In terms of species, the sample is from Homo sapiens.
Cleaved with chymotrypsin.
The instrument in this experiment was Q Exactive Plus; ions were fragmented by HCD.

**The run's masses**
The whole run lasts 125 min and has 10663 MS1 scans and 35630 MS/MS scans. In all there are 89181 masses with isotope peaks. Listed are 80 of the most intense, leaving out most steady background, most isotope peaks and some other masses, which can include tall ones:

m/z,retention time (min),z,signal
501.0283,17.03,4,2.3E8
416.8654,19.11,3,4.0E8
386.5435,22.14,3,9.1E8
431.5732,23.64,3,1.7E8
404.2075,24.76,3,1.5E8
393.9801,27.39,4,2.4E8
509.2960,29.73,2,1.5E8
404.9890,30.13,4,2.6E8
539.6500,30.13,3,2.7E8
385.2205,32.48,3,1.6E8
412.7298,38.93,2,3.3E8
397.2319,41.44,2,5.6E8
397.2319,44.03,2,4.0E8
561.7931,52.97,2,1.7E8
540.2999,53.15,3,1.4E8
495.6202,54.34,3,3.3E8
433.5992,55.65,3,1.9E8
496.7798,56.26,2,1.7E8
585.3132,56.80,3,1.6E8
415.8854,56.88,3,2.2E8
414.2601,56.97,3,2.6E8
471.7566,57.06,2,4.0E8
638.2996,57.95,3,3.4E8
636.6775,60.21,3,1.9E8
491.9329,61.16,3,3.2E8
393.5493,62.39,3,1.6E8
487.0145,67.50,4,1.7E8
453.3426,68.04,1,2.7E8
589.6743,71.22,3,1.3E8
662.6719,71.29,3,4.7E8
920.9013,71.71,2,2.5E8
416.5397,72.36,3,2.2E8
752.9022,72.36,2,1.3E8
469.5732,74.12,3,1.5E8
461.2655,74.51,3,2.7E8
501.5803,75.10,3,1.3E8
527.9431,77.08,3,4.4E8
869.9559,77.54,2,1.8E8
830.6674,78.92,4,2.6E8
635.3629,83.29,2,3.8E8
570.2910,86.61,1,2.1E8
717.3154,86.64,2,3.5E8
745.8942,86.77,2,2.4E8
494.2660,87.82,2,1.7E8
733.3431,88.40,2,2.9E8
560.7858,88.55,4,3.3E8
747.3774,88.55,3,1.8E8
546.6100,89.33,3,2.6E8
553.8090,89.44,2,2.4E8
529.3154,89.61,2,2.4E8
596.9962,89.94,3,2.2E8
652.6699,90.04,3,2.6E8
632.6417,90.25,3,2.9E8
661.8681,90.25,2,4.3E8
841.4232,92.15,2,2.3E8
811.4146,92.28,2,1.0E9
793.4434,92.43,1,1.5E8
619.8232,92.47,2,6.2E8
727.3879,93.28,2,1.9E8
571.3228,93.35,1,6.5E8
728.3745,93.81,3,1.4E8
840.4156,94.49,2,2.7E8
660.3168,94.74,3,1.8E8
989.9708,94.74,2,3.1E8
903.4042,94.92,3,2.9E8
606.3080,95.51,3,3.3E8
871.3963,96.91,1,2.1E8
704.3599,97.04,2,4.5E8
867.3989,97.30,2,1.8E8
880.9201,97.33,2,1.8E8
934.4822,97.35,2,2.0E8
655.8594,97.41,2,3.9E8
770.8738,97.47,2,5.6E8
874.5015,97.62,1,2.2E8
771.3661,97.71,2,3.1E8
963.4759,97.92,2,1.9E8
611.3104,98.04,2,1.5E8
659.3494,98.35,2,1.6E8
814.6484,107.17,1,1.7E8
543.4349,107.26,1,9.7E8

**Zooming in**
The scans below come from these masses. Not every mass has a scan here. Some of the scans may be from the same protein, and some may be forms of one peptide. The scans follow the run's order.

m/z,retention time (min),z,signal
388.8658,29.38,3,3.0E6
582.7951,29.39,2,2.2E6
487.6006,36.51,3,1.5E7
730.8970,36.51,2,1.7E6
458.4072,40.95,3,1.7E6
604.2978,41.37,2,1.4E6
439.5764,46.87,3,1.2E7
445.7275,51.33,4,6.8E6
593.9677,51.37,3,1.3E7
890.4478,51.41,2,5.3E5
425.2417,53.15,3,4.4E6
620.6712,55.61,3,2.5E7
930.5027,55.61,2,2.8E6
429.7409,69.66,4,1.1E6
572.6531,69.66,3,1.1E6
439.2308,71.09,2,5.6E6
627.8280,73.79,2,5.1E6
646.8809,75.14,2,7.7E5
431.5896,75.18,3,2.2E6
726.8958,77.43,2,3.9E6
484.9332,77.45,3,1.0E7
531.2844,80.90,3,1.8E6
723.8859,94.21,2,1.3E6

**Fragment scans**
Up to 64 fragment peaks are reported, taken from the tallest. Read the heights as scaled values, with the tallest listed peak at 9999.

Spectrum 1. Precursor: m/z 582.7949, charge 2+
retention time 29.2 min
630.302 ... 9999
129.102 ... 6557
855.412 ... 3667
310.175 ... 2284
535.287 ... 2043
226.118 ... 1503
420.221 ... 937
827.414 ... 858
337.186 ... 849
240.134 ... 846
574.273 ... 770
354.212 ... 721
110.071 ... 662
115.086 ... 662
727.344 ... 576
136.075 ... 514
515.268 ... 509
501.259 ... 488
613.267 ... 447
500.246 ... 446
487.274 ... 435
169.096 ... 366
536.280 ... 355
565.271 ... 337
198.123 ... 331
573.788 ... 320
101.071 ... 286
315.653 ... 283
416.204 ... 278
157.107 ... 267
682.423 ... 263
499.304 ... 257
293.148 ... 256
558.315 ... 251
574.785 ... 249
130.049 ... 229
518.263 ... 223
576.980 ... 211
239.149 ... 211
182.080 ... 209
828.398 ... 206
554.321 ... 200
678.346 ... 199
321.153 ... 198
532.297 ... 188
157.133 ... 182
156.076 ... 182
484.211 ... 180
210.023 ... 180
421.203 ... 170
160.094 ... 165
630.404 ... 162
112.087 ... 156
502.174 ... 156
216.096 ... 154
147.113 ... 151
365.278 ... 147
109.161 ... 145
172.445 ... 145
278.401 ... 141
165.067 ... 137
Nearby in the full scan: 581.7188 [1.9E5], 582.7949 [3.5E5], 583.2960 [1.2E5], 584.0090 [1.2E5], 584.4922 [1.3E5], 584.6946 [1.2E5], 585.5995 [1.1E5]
Possible identities:
- RMQVDPQKY - 99%
Protein: Solute carrier family 25 member 3 (SLC25A3, Q00325)
Fragment assignments:
182.08	y1
310.18	y2
535.29	y4
416.20	b3
515.27	b4
630.30	b5
315.65	b5++
727.34	b6
855.41	b7
293.15	y2-NH3
420.22	y3-H2O
421.20	y3-NH3
518.26	y4-NH3
613.27	b5-NH3
827.41	a7
573.79	parent-H2O++
574.27	parent-NH3++
198.12	int. PQ-CO
226.12	int. PQ
354.21	int. PQK
101.07	immonium Q
112.09	immonium R-NH3
136.08	immonium Y

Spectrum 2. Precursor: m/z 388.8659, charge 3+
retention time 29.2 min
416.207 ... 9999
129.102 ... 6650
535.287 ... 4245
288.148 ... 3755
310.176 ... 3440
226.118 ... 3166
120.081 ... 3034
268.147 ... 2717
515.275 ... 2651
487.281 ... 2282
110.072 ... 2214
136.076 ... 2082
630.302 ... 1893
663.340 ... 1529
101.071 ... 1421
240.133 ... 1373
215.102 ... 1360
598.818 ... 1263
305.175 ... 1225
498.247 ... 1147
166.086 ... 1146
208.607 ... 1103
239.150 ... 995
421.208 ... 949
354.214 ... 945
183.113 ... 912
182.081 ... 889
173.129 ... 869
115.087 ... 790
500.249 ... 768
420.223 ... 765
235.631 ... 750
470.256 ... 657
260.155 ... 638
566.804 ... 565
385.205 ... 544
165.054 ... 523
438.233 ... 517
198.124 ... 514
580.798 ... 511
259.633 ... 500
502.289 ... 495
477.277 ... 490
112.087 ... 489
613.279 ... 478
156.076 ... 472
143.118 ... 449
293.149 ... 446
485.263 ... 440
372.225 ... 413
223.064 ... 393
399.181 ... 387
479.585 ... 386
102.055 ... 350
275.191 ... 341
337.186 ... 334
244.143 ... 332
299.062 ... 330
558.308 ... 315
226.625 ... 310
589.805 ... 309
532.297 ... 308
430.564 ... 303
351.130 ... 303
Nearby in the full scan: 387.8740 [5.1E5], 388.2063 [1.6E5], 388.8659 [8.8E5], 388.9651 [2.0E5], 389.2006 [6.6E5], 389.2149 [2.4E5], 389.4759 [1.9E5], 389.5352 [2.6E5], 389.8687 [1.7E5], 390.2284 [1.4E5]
The same neutral mass as scan 1, at another charge and at about the same time. Shared peaks include that scan's b3, b4, b5, y1, y2 and y4.
Possible identities:
- RMQVDPQKY - 99%
Protein: Solute carrier family 25 member 3 (SLC25A3, Q00325)
Fragment assignments:
182.08	y1
310.18	y2
438.23	y3
535.29	y4
268.15	y4++
288.15	b2
416.21	b3
208.61	b3++
515.28	b4
630.30	b5
293.15	y2-NH3
420.22	y3-H2O
421.21	y3-NH3
259.63	y4-NH3++
399.18	b3-NH3
498.25	b4-NH3
613.28	b5-NH3
260.16	a2
487.28	a4
198.12	int. PQ-CO
215.10	int. VD
226.12	int. PQ
354.21	int. PQK
101.07	immonium Q
112.09	immonium R-NH3
136.08	immonium Y

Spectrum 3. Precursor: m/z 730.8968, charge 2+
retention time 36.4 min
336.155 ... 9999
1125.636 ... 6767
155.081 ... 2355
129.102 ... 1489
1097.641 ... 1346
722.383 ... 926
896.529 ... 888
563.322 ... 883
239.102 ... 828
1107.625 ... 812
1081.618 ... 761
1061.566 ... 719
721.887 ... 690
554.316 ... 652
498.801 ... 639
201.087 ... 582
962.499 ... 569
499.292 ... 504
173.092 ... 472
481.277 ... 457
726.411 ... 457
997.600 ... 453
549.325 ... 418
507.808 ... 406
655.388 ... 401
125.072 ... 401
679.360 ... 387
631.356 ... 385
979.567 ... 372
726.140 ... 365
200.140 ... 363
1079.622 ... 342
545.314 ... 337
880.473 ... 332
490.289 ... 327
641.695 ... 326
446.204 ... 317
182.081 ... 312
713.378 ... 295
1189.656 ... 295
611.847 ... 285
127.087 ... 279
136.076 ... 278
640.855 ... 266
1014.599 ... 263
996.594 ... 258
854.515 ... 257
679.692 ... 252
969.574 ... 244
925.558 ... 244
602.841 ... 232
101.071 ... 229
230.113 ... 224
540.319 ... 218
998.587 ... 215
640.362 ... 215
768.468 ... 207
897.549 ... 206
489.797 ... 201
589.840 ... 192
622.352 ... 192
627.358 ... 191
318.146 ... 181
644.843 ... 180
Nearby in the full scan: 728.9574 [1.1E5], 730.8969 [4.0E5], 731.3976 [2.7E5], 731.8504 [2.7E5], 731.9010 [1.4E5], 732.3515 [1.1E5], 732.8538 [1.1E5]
Possible identities:
- EAAKVRIQTQPGY - 99%
Protein: Solute carrier family 25 member 3 (SLC25A3, Q00325)
Fragment assignments:
182.08	y1
239.10	y2
336.16	y3
962.50	y8
1061.57	y9
1189.66	y10
201.09	b2
499.29	b5
655.39	b6
768.47	b7
896.53	b8
1125.64	b10
563.32	b10++
611.85	b11++
640.36	b12++
318.15	y3-H2O
446.20	y4-H2O
622.35	y11-NH3++
481.28	b5-H2O
979.57	b9-H2O
490.29	b9-H2O++
1107.63	b10-H2O
554.32	b10-H2O++
602.84	b11-H2O++
631.36	b12-H2O++
173.09	a2
1097.64	a10
721.89	parent-H2O++
722.38	parent-NH3++
127.09	int. PG-CO
155.08	int. PG
200.14	int. AK
230.11	int. QT
101.07	immonium Q
136.08	immonium Y

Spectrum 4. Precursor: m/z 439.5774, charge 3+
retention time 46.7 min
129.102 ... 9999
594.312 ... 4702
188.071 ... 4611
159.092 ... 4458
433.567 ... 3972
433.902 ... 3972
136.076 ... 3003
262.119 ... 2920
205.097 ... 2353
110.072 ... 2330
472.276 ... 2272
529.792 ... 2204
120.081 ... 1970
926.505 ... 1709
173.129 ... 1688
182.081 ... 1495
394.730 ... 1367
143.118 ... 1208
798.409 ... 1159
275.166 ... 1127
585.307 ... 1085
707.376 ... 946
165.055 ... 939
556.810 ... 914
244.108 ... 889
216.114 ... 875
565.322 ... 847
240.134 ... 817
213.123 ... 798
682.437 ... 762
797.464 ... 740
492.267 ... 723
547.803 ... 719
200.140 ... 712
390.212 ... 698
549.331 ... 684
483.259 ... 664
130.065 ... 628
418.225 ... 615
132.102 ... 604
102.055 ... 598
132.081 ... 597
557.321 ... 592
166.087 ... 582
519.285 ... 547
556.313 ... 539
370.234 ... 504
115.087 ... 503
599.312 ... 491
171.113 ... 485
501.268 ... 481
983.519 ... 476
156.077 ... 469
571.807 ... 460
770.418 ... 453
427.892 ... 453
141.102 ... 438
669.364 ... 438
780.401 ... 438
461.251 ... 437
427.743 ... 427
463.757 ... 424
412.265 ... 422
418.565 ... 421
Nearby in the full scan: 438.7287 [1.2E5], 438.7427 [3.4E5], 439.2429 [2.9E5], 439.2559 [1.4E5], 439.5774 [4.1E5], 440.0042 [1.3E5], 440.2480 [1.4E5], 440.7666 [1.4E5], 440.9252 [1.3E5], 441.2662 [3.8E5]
Possible identities:
- KEDGVRGLAKGW picked at isotope +1 - 99%
Protein: Solute carrier family 25 member 3 (SLC25A3, Q00325)
Fragment assignments:
205.10	y1
262.12	y2
390.21	y3
461.25	y4
472.28	y9++
529.79	y10++
594.31	y11++
926.51	b9
463.76	b9++
556.31	b11++
244.11	y2-H2O
585.31	y11-H2O++
240.13	b2-H2O
519.29	b10-NH3++
547.80	b11-NH3++
433.57	parent-NH3+++
102.06	immonium E
159.09	immonium W
433.90	parent-NH3+++ iso1
556.81	b11++ iso1

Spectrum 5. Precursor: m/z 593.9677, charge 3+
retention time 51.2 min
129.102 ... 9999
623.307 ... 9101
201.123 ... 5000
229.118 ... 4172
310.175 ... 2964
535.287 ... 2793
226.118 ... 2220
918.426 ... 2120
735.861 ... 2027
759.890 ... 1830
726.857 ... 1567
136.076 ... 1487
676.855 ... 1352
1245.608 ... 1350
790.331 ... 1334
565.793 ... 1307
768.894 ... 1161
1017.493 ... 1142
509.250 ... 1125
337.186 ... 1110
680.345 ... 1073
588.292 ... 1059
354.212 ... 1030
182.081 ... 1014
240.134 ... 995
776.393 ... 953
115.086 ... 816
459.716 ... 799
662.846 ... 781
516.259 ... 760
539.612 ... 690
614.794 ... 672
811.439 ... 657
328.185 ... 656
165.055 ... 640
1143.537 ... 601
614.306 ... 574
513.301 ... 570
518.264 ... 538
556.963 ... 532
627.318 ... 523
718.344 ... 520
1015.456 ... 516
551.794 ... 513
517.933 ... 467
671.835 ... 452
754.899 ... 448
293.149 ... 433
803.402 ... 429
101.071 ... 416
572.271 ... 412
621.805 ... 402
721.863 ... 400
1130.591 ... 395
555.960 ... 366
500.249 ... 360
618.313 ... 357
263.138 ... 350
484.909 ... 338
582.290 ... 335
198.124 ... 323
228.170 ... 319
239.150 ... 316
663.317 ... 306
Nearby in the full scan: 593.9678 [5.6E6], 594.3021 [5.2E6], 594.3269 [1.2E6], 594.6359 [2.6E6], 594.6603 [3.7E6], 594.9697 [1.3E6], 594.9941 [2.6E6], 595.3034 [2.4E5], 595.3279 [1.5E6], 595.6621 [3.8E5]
Against scan 2, this peptide measures about 615.31 Da heavier. Shared peaks include that scan's y1, y2 and y4. Shifted by that mass, divided by the ion's charge: that scan's b3++ to 516.26 (b8++ here), b5 to 1245.61 (b10 here).
Possible identities:
- DLVKC[Carbamidomethyl]RMQVDPQKY - 99%
Protein: Solute carrier family 25 member 3 (SLC25A3, Q00325)
Fragment assignments:
182.08	y1
310.18	y2
535.29	y4
726.86	y11++
484.91	y11+++
776.39	y12++
517.93	y12+++
229.12	b2
328.19	b3
516.26	b8++
565.79	b9++
1245.61	b10
623.31	b10++
671.84	b11++
735.86	b12++
293.15	y2-NH3
518.26	y4-NH3
718.34	y11-NH3++
614.31	b10-H2O++
614.79	b10-NH3++
663.32	b11-NH3++
201.12	a2
588.29	parent-NH3+++
198.12	int. PQ-CO
226.12	int. PQ
228.17	int. VK
354.21	int. PQK
101.07	immonium Q
136.08	immonium Y

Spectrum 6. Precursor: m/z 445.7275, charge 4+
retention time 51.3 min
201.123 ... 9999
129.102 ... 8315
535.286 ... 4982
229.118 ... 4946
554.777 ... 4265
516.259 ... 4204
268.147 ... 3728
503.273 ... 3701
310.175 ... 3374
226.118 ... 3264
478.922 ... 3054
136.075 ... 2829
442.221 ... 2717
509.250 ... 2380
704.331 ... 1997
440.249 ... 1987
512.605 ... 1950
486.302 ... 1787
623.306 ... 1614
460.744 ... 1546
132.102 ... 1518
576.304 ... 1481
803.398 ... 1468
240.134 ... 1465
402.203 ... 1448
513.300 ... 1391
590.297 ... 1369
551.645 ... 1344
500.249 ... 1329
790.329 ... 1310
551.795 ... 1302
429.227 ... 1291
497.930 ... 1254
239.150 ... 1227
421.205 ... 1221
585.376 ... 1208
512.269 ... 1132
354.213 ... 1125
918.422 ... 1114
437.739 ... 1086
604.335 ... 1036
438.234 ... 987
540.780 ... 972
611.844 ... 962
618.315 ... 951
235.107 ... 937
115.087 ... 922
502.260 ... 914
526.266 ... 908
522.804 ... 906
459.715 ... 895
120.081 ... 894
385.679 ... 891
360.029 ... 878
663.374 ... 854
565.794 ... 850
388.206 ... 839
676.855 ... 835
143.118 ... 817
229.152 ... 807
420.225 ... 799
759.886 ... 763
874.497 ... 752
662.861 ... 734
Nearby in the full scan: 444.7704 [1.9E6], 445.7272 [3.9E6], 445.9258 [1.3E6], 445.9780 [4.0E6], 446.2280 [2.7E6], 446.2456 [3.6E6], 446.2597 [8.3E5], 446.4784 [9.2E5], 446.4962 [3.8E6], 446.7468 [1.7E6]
The same neutral mass as scan 5, in a different charge state and at about the same time. The peaks in common include scan 5's b2, b8++, b9++, b10++, y2 and y4.
Possible identities:
- DLVKC[Carbamidomethyl]RMQVDPQKY - 90%
Protein: Solute carrier family 25 member 3 (SLC25A3, Q00325)
Fragment assignments:
310.18	y2
438.23	y3
535.29	y4
268.15	y4++
229.12	b2
516.26	b8++
565.79	b9++
623.31	b10++
420.23	y3-H2O
421.21	y3-NH3
201.12	a2
354.21	int. PQK
136.08	immonium Y

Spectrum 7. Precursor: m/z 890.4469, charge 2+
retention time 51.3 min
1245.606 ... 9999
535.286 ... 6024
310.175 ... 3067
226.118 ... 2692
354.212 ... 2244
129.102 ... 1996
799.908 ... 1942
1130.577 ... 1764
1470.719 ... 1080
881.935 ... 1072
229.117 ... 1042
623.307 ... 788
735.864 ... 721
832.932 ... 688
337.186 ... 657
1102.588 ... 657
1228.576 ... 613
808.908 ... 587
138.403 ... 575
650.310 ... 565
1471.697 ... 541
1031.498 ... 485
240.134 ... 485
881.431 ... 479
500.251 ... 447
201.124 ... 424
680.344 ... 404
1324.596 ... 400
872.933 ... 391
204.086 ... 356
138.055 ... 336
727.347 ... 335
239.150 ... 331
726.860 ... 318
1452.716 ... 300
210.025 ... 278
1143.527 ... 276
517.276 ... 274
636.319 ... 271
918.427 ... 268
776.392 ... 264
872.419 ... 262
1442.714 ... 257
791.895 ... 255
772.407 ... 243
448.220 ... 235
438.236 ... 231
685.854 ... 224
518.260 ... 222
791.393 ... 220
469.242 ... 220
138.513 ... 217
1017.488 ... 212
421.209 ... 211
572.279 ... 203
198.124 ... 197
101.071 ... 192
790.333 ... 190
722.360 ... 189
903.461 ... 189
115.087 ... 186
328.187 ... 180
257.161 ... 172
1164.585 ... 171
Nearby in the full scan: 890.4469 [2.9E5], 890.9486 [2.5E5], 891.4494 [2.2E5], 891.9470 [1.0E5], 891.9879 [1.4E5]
The same neutral mass as scan 6, at another charge and at about the same time. Shared peaks include scan 6's b2, b10++, y2, y3 and y4.
Possible identities:
- DLVKC[Carbamidomethyl]RMQVDPQKY - 99%
Protein: Solute carrier family 25 member 3 (SLC25A3, Q00325)
Fragment assignments:
310.18	y2
438.24	y3
535.29	y4
650.31	y5
1164.59	y9
1324.60	y10
1452.72	y11
726.86	y11++
776.39	y12++
832.93	y13++
229.12	b2
328.19	b3
772.41	b6
903.46	b7
1031.50	b8
1130.58	b9
1245.61	b10
623.31	b10++
1470.72	b12
735.86	b12++
799.91	b13++
421.21	y3-NH3
517.28	y4-H2O
518.26	y4-NH3
1228.58	b10-NH3
727.35	b12-NH3++
791.39	b13-NH3++
201.12	a2
1102.59	a9
1442.71	a12
881.43	parent-H2O++
881.94	parent-NH3++
198.12	int. PQ-CO
226.12	int. PQ
257.16	int. QK
354.21	int. PQK
469.24	int. DPQK
101.07	immonium Q
791.90	b13-NH3++ iso1

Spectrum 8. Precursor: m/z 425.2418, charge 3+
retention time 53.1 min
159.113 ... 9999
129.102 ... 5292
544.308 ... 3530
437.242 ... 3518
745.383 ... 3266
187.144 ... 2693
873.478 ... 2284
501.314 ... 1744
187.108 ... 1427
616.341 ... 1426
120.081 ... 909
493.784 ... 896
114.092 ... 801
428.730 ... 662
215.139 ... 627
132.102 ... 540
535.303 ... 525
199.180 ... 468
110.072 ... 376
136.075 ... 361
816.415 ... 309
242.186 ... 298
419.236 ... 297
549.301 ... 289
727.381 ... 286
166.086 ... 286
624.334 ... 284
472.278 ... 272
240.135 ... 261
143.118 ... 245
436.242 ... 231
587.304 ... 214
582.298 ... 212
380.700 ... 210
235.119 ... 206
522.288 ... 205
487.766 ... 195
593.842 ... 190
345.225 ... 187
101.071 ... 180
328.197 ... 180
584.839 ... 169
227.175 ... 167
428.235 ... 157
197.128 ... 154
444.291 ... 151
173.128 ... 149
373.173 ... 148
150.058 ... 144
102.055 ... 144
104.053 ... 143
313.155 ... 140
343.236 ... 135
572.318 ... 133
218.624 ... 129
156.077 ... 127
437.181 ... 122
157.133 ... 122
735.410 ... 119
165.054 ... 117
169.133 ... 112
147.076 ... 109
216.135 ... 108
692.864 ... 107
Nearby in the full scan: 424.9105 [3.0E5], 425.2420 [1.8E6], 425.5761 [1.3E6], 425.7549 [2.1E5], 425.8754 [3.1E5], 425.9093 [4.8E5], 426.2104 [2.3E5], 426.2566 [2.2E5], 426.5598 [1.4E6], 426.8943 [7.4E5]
Possible identities:
- SVTLKEDGVRGL - 99%
Protein: Solute carrier family 25 member 3 (SLC25A3, Q00325)
Fragment assignments:
132.10	y1
345.23	y3
444.29	y4
501.31	y5
616.34	y6
745.38	y7
873.48	y8
437.24	y8++
493.78	y9++
544.31	y10++
593.84	y11++
187.11	b2
114.09	y1-H2O
328.20	y3-NH3
428.24	y8-H2O++
428.73	y8-NH3++
535.30	y10-H2O++
584.84	y11-H2O++
159.11	a2
419.24	parent-H2O+++
187.14	int. TL-CO
197.13	int. TL-H2O
215.14	int. TL
242.19	int. LK
343.24	int. TLK
373.17	int. KED
472.28	int. TLKE
102.06	immonium E

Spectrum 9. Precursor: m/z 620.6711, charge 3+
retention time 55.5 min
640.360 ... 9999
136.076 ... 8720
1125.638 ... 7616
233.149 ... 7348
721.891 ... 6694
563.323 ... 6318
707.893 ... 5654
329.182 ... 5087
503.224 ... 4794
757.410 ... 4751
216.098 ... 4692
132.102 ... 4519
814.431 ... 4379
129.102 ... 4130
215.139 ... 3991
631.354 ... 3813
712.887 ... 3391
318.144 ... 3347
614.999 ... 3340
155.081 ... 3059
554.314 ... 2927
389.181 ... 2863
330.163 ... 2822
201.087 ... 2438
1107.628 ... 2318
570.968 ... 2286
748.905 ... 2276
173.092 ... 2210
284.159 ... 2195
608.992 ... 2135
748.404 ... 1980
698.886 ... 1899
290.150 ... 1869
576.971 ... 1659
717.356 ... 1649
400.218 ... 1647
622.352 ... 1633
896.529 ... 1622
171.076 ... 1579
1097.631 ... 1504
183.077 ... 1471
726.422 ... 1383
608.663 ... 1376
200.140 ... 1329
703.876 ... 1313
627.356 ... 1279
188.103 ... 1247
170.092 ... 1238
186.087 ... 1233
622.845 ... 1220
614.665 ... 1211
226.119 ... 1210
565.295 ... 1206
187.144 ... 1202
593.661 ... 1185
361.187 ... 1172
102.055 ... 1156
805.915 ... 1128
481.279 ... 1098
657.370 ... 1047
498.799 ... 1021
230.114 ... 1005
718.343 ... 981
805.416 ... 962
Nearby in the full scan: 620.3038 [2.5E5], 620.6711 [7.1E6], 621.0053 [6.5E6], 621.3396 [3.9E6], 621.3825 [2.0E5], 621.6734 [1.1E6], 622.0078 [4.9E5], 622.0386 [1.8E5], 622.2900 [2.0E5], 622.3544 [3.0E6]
Compared with scan 3, this peptide measures about 399.21 Da heavier. Shared peaks include scan 3's b2, b8, b10, b10++ and b12++.
Possible identities:
- EAAKVRIQTQPGYANTL - 99%
Protein: Solute carrier family 25 member 3 (SLC25A3, Q00325)
Fragment assignments:
132.10	y1
233.15	y2
201.09	b2
400.22	b4
896.53	b8
1125.64	b10
563.32	b10++
640.36	b12++
721.89	b13++
757.41	b14++
814.43	b15++
215.14	y2-H2O
329.18	y3-H2O
330.16	y3-NH3
717.36	y7-H2O
718.34	y7-NH3
183.08	b2-H2O
481.28	b5-H2O
1107.63	b10-H2O
554.31	b10-H2O++
631.35	b12-H2O++
712.89	b13-H2O++
748.40	b14-H2O++
805.92	b15-NH3++
102.06	a1
173.09	a2
614.67	parent-H2O+++
615.00	parent-NH3+++
155.08	int. PG
186.09	int. AN
188.10	int. NT-CO
200.14	int. AK
216.10	int. NT
226.12	int. QP
230.11	int. QT
318.14	int. PGY
389.18	int. PGYA
503.22	int. PGYAN
136.08	immonium Y
748.91	b14-H2O++ iso1

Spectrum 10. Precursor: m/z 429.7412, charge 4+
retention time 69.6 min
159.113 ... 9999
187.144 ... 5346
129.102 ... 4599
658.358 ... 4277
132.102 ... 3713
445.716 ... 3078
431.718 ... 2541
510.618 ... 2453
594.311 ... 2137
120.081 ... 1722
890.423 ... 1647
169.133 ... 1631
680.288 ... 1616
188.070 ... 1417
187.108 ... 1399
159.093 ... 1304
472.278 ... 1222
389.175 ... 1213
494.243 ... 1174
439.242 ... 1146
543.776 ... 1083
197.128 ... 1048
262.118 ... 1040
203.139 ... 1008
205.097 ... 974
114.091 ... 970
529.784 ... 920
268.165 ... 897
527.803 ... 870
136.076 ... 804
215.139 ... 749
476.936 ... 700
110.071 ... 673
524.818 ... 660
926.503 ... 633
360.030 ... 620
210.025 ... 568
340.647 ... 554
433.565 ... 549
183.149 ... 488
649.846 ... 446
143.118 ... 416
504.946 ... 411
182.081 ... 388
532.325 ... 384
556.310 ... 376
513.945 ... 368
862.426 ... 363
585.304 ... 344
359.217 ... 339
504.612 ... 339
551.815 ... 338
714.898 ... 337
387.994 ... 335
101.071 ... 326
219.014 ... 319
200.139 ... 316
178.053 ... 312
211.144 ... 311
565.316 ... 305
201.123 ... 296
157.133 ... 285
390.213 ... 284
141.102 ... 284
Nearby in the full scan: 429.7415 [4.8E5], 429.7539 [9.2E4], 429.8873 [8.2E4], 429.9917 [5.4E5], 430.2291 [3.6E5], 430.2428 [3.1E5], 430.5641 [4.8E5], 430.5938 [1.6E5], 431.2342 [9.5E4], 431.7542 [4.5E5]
Compared with scan 8, this peptide measures about 442.23 Da heavier. Recurring here: that scan's b2. Shifted by that mass, divided by the ion's charge: scan 8's y8++ to 658.36 (y12++ here), y9++ to 714.90 (y13++ here).
Possible identities:
- SVTLKEDGVRGLAKGW - 99%
Protein: Solute carrier family 25 member 3 (SLC25A3, Q00325)
Fragment assignments:
205.10	y1
262.12	y2
390.21	y3
472.28	y9++
529.78	y10++
594.31	y11++
658.36	y12++
439.24	y12+++
714.90	y13++
476.94	y13+++
510.62	y14+++
187.11	b2
585.30	y11-H2O++
649.85	y12-NH3++
159.11	a2
159.09	immonium W

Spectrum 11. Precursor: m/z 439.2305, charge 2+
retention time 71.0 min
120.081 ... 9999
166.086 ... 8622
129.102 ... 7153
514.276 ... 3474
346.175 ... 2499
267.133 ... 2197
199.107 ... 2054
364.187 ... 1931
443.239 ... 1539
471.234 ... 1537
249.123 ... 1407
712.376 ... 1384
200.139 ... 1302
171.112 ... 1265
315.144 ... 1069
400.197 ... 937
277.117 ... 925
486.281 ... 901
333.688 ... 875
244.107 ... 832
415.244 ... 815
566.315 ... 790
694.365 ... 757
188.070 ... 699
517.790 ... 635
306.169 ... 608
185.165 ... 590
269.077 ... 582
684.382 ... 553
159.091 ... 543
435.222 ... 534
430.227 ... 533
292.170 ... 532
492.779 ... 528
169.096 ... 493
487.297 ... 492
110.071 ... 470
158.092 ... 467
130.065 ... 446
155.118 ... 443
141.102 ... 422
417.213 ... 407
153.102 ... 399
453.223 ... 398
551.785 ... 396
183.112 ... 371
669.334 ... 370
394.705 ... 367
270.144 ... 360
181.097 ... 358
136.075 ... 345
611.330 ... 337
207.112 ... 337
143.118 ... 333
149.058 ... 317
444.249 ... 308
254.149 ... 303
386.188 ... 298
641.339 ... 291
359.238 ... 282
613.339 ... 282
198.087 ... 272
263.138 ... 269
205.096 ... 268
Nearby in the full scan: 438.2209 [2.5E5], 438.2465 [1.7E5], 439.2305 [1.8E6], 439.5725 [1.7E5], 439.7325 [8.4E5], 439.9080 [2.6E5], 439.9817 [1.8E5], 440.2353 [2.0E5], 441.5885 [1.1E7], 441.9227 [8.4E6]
Possible identities:
- AKGWAPTF - 99%
Protein: Solute carrier family 25 member 3 (SLC25A3, Q00325)
Fragment assignments:
166.09	y1
267.13	y2
364.19	y3
435.22	y4
200.14	b2
443.24	b4
514.28	b5
611.33	b6
306.17	b6++
712.38	b7
249.12	y2-H2O
346.18	y3-H2O
417.21	y4-H2O
394.71	y7-H2O++
183.11	b2-NH3
694.37	b7-H2O
415.24	a4
486.28	a5
684.38	a7
430.23	parent-H2O++
141.10	int. AP-CO
169.10	int. AP
171.11	int. PT-CO
181.10	int. PT-H2O
199.11	int. PT
244.11	int. GW
270.14	int. APT
315.14	int. GWA
120.08	immonium F
159.09	immonium W

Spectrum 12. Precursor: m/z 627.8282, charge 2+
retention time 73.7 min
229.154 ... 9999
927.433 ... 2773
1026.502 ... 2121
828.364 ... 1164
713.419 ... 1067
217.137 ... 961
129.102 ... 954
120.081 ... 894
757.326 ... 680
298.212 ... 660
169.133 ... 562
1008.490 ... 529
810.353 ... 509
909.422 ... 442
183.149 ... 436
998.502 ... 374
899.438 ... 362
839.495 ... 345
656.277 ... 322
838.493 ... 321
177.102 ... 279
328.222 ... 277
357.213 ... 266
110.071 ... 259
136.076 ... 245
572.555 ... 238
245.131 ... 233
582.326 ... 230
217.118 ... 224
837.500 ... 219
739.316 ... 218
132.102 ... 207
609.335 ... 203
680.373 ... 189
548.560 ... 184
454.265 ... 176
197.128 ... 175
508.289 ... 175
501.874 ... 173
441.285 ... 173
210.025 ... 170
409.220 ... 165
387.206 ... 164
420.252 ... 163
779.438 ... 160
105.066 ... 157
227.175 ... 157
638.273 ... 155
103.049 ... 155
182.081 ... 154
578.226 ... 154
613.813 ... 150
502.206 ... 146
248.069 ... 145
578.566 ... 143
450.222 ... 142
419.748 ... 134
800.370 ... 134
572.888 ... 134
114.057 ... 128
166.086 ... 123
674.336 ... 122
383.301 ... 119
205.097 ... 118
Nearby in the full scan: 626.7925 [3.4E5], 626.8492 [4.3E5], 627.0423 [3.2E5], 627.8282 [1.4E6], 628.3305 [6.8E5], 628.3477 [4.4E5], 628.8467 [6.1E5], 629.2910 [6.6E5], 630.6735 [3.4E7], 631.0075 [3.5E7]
Possible identities:
- SC[Carbamidomethyl]GLTHTAVVPL - 99%
Protein: a variant or close relative of Solute carrier family 25 member 3 (SLC25A3, Q00325)
Fragment assignments:
132.10	y1
229.15	y2
328.22	y3
248.07	b2
656.28	b6
757.33	b7
828.36	b8
927.43	b9
1026.50	b10
638.27	b6-H2O
739.32	b7-H2O
810.35	b8-H2O
909.42	b9-H2O
1008.49	b10-H2O
800.37	a8
899.44	a9
998.50	a10
169.13	int. VP-CO
197.13	int. VP
409.22	int. GLTH
110.07	immonium H

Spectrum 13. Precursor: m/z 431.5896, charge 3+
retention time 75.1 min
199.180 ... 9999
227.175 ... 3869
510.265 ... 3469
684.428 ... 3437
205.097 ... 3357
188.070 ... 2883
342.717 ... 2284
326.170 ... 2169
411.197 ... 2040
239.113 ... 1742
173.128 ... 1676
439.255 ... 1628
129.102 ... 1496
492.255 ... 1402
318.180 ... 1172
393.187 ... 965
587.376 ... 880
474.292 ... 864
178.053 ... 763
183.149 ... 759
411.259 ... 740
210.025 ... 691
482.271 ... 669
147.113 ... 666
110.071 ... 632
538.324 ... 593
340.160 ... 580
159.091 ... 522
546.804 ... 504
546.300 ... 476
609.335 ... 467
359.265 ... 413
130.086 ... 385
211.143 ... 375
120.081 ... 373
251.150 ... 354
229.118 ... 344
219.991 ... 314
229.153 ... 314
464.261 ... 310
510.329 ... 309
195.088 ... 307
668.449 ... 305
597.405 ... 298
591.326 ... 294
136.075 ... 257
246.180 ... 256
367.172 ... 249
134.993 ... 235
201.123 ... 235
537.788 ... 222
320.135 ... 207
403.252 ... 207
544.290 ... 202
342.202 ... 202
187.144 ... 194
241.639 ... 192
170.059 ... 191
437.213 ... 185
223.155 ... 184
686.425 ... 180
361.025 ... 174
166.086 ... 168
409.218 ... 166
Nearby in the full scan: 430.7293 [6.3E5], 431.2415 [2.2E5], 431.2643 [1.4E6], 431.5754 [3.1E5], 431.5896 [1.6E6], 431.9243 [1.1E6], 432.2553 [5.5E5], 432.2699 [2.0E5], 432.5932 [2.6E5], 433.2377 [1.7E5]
Possible identities:
- THTAVVPLDLVK - 99%
Protein: a variant or close relative of Solute carrier family 25 member 3 (SLC25A3, Q00325)
Fragment assignments:
147.11	y1
246.18	y2
359.27	y3
474.29	y4
587.38	y5
684.43	y6
342.72	y6++
239.11	b2
340.16	b3
411.20	b4
510.27	b5
609.34	b6
129.10	y1-H2O
130.09	y1-NH3
229.15	y2-NH3
393.19	b4-H2O
492.26	b5-H2O
591.33	b6-H2O
482.27	a5
326.17	int. PLD
342.20	int. LDL
409.22	int. HTAV
439.26	int. PLDL
538.32	int. PLDLV
110.07	immonium H

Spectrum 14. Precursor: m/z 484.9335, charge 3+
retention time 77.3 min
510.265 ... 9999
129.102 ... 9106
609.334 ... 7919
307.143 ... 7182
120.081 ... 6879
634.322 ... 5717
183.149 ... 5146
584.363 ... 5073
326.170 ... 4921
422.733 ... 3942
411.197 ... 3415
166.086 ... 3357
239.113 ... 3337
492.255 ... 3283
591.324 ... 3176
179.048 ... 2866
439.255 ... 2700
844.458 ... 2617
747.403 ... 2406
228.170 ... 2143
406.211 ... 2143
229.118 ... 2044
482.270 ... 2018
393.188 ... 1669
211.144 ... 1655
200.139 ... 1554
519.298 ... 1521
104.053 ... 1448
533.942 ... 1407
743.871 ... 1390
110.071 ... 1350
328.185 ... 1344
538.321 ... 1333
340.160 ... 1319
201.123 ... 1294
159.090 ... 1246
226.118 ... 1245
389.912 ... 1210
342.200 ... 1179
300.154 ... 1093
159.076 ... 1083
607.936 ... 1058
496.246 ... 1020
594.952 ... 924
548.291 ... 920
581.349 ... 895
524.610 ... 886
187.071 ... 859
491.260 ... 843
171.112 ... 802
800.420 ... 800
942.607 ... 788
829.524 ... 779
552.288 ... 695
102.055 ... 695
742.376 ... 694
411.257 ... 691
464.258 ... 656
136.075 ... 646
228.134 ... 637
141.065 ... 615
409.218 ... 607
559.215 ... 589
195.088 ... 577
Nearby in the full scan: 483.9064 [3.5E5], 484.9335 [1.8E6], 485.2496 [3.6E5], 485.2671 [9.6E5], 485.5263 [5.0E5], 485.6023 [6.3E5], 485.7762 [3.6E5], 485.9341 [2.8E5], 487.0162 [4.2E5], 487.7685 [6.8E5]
Relative to scan 13, this peptide measures about 160.03 Da heavier. Shared peaks include that scan's b2, b3, b4, b5 and b6. Shifted by that mass: scan 13's y1 to 307.14 (y2 here), y2 to 406.21 (y3 here), y3 to 519.30 (y4 here), y4 to 634.32 (y5 here), y5 to 747.40 (y6 here).
Possible identities:
- THTAVVPLDLVKC[Carbamidomethyl] - 99%
Protein: a variant or close relative of Solute carrier family 25 member 3 (SLC25A3, Q00325)
Fragment assignments:
179.05	y1
307.14	y2
406.21	y3
519.30	y4
634.32	y5
747.40	y6
844.46	y7
422.73	y7++
239.11	b2
340.16	b3
411.20	b4
510.27	b5
609.33	b6
393.19	b4-H2O
492.26	b5-H2O
591.32	b6-H2O
482.27	a5
171.11	int. AV
183.15	int. PL-CO
201.12	int. LD-CO
211.14	int. PL
228.17	int. VK
229.12	int. LD
326.17	int. PLD
328.19	int. DLV
342.20	int. LDL
409.22	int. HTAV
439.26	int. PLDL
538.32	int. PLDLV
110.07	immonium H

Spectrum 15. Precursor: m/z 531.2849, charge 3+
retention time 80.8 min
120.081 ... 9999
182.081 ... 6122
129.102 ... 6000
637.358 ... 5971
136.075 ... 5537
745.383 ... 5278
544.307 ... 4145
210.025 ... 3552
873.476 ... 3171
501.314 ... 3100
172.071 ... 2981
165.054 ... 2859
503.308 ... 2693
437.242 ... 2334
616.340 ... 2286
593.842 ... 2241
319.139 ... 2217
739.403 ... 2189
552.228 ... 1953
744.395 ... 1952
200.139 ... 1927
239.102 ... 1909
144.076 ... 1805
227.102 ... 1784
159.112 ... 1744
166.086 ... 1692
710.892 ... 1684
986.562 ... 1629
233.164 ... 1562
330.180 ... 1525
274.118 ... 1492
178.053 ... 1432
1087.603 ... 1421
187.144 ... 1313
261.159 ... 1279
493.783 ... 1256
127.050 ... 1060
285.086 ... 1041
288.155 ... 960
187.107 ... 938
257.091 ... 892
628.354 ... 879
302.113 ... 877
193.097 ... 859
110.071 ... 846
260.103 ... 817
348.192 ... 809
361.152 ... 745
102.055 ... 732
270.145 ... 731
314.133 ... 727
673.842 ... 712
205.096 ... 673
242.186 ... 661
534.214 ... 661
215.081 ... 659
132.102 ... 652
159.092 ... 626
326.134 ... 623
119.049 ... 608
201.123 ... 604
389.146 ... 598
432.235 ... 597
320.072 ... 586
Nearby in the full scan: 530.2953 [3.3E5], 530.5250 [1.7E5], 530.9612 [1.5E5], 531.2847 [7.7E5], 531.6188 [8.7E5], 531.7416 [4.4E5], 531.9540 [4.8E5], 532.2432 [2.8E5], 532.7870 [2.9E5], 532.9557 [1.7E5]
Relative to scan 8, this peptide measures about 318.13 Da heavier. The peaks in common include scan 8's y5, y6, y7, y8, y8++, y9++, y10++ and y11++.
Possible identities:
- NGFSVTLKEDGVRGL - 99%
Protein: Solute carrier family 25 member 3 (SLC25A3, Q00325)
Fragment assignments:
132.10	y1
501.31	y5
616.34	y6
745.38	y7
873.48	y8
437.24	y8++
986.56	y9
493.78	y9++
1087.60	y10
544.31	y10++
593.84	y11++
637.36	y12++
710.89	y13++
739.40	y14++
172.07	b2
319.14	b3
628.35	y12-H2O++
302.11	b3-NH3
389.15	b4-NH3
144.08	a2
159.11	int. SV-CO
187.11	int. SV
201.12	int. VT
205.10	int. GF
242.19	int. LK
270.15	int. SVT-H2O
288.16	int. SVT
102.06	immonium E
120.08	immonium F

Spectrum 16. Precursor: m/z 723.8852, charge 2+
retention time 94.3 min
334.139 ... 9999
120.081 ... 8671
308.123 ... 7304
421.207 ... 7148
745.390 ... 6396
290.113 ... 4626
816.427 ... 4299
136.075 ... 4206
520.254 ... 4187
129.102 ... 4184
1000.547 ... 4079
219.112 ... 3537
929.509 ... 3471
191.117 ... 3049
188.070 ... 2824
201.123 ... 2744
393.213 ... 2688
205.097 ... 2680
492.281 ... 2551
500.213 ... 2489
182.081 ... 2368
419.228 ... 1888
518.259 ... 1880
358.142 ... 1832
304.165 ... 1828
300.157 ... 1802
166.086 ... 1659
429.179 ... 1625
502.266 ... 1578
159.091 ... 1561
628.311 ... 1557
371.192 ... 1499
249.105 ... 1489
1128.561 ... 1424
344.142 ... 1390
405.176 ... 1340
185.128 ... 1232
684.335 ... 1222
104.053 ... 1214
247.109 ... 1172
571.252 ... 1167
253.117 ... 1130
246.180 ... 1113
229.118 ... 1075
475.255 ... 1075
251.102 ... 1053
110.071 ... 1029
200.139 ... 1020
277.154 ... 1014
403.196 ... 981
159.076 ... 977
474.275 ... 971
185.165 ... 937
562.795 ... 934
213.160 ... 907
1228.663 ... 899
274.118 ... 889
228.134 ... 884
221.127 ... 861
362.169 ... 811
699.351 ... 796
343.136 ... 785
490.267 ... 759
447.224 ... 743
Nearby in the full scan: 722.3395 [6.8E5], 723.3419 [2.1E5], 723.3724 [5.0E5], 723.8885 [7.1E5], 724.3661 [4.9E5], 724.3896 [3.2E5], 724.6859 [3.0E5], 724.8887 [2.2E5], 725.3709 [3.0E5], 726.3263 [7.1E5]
Possible identities:
- FADIALAPMEAAKV - 99%
Protein: Solute carrier family 25 member 3 (SLC25A3, Q00325)
Fragment assignments:
246.18	y2
745.39	y7
816.43	y8
929.51	y9
1000.55	y10
1228.66	y12
219.11	b2
334.14	b3
447.22	b4
518.26	b5
191.12	a2
419.23	a4
490.27	a5
300.16	int. ADI
358.14	int. PME
371.19	int. ADIA
429.18	int. APME
500.21	int. PMEAA
628.31	int. PMEAAK
104.05	immonium M
120.08	immonium F

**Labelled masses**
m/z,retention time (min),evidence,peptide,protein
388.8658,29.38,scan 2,RMQVDPQKY,SLC25A3
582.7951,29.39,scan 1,RMQVDPQKY,SLC25A3
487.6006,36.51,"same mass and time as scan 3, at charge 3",EAAKVRIQTQPGY,SLC25A3
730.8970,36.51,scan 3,EAAKVRIQTQPGY,SLC25A3
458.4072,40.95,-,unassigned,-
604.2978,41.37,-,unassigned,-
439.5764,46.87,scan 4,KEDGVRGLAKGW picked at isotope +1,SLC25A3
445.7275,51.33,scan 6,DLVKC[Carbamidomethyl]RMQVDPQKY,SLC25A3
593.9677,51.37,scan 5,DLVKC[Carbamidomethyl]RMQVDPQKY,SLC25A3
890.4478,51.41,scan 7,DLVKC[Carbamidomethyl]RMQVDPQKY,SLC25A3
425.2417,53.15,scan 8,SVTLKEDGVRGL,SLC25A3
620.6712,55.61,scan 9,EAAKVRIQTQPGYANTL,SLC25A3
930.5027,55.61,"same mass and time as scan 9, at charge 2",EAAKVRIQTQPGYANTL,SLC25A3
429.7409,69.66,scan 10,SVTLKEDGVRGLAKGW,SLC25A3
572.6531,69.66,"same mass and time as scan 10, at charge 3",SVTLKEDGVRGLAKGW,SLC25A3
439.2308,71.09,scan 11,AKGWAPTF,SLC25A3
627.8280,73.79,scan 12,SC[Carbamidomethyl]GLTHTAVVPL,a variant or close relative of SLC25A3
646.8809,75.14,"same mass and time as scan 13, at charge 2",THTAVVPLDLVK,a variant or close relative of SLC25A3
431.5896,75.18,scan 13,THTAVVPLDLVK,a variant or close relative of SLC25A3
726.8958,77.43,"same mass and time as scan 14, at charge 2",THTAVVPLDLVKC[Carbamidomethyl],a variant or close relative of SLC25A3
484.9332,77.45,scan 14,THTAVVPLDLVKC[Carbamidomethyl],a variant or close relative of SLC25A3
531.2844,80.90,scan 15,NGFSVTLKEDGVRGL,SLC25A3
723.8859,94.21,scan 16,FADIALAPMEAAKV,SLC25A3

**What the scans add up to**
- Scans 1, 2, 3, 4, 5, 6, 7, 8, 9, 10, 11, 12, 13, 14, 15 and 16: 13 peptides of Solute carrier family 25 member 3 (SLC25A3, Q00325) or of its close relatives.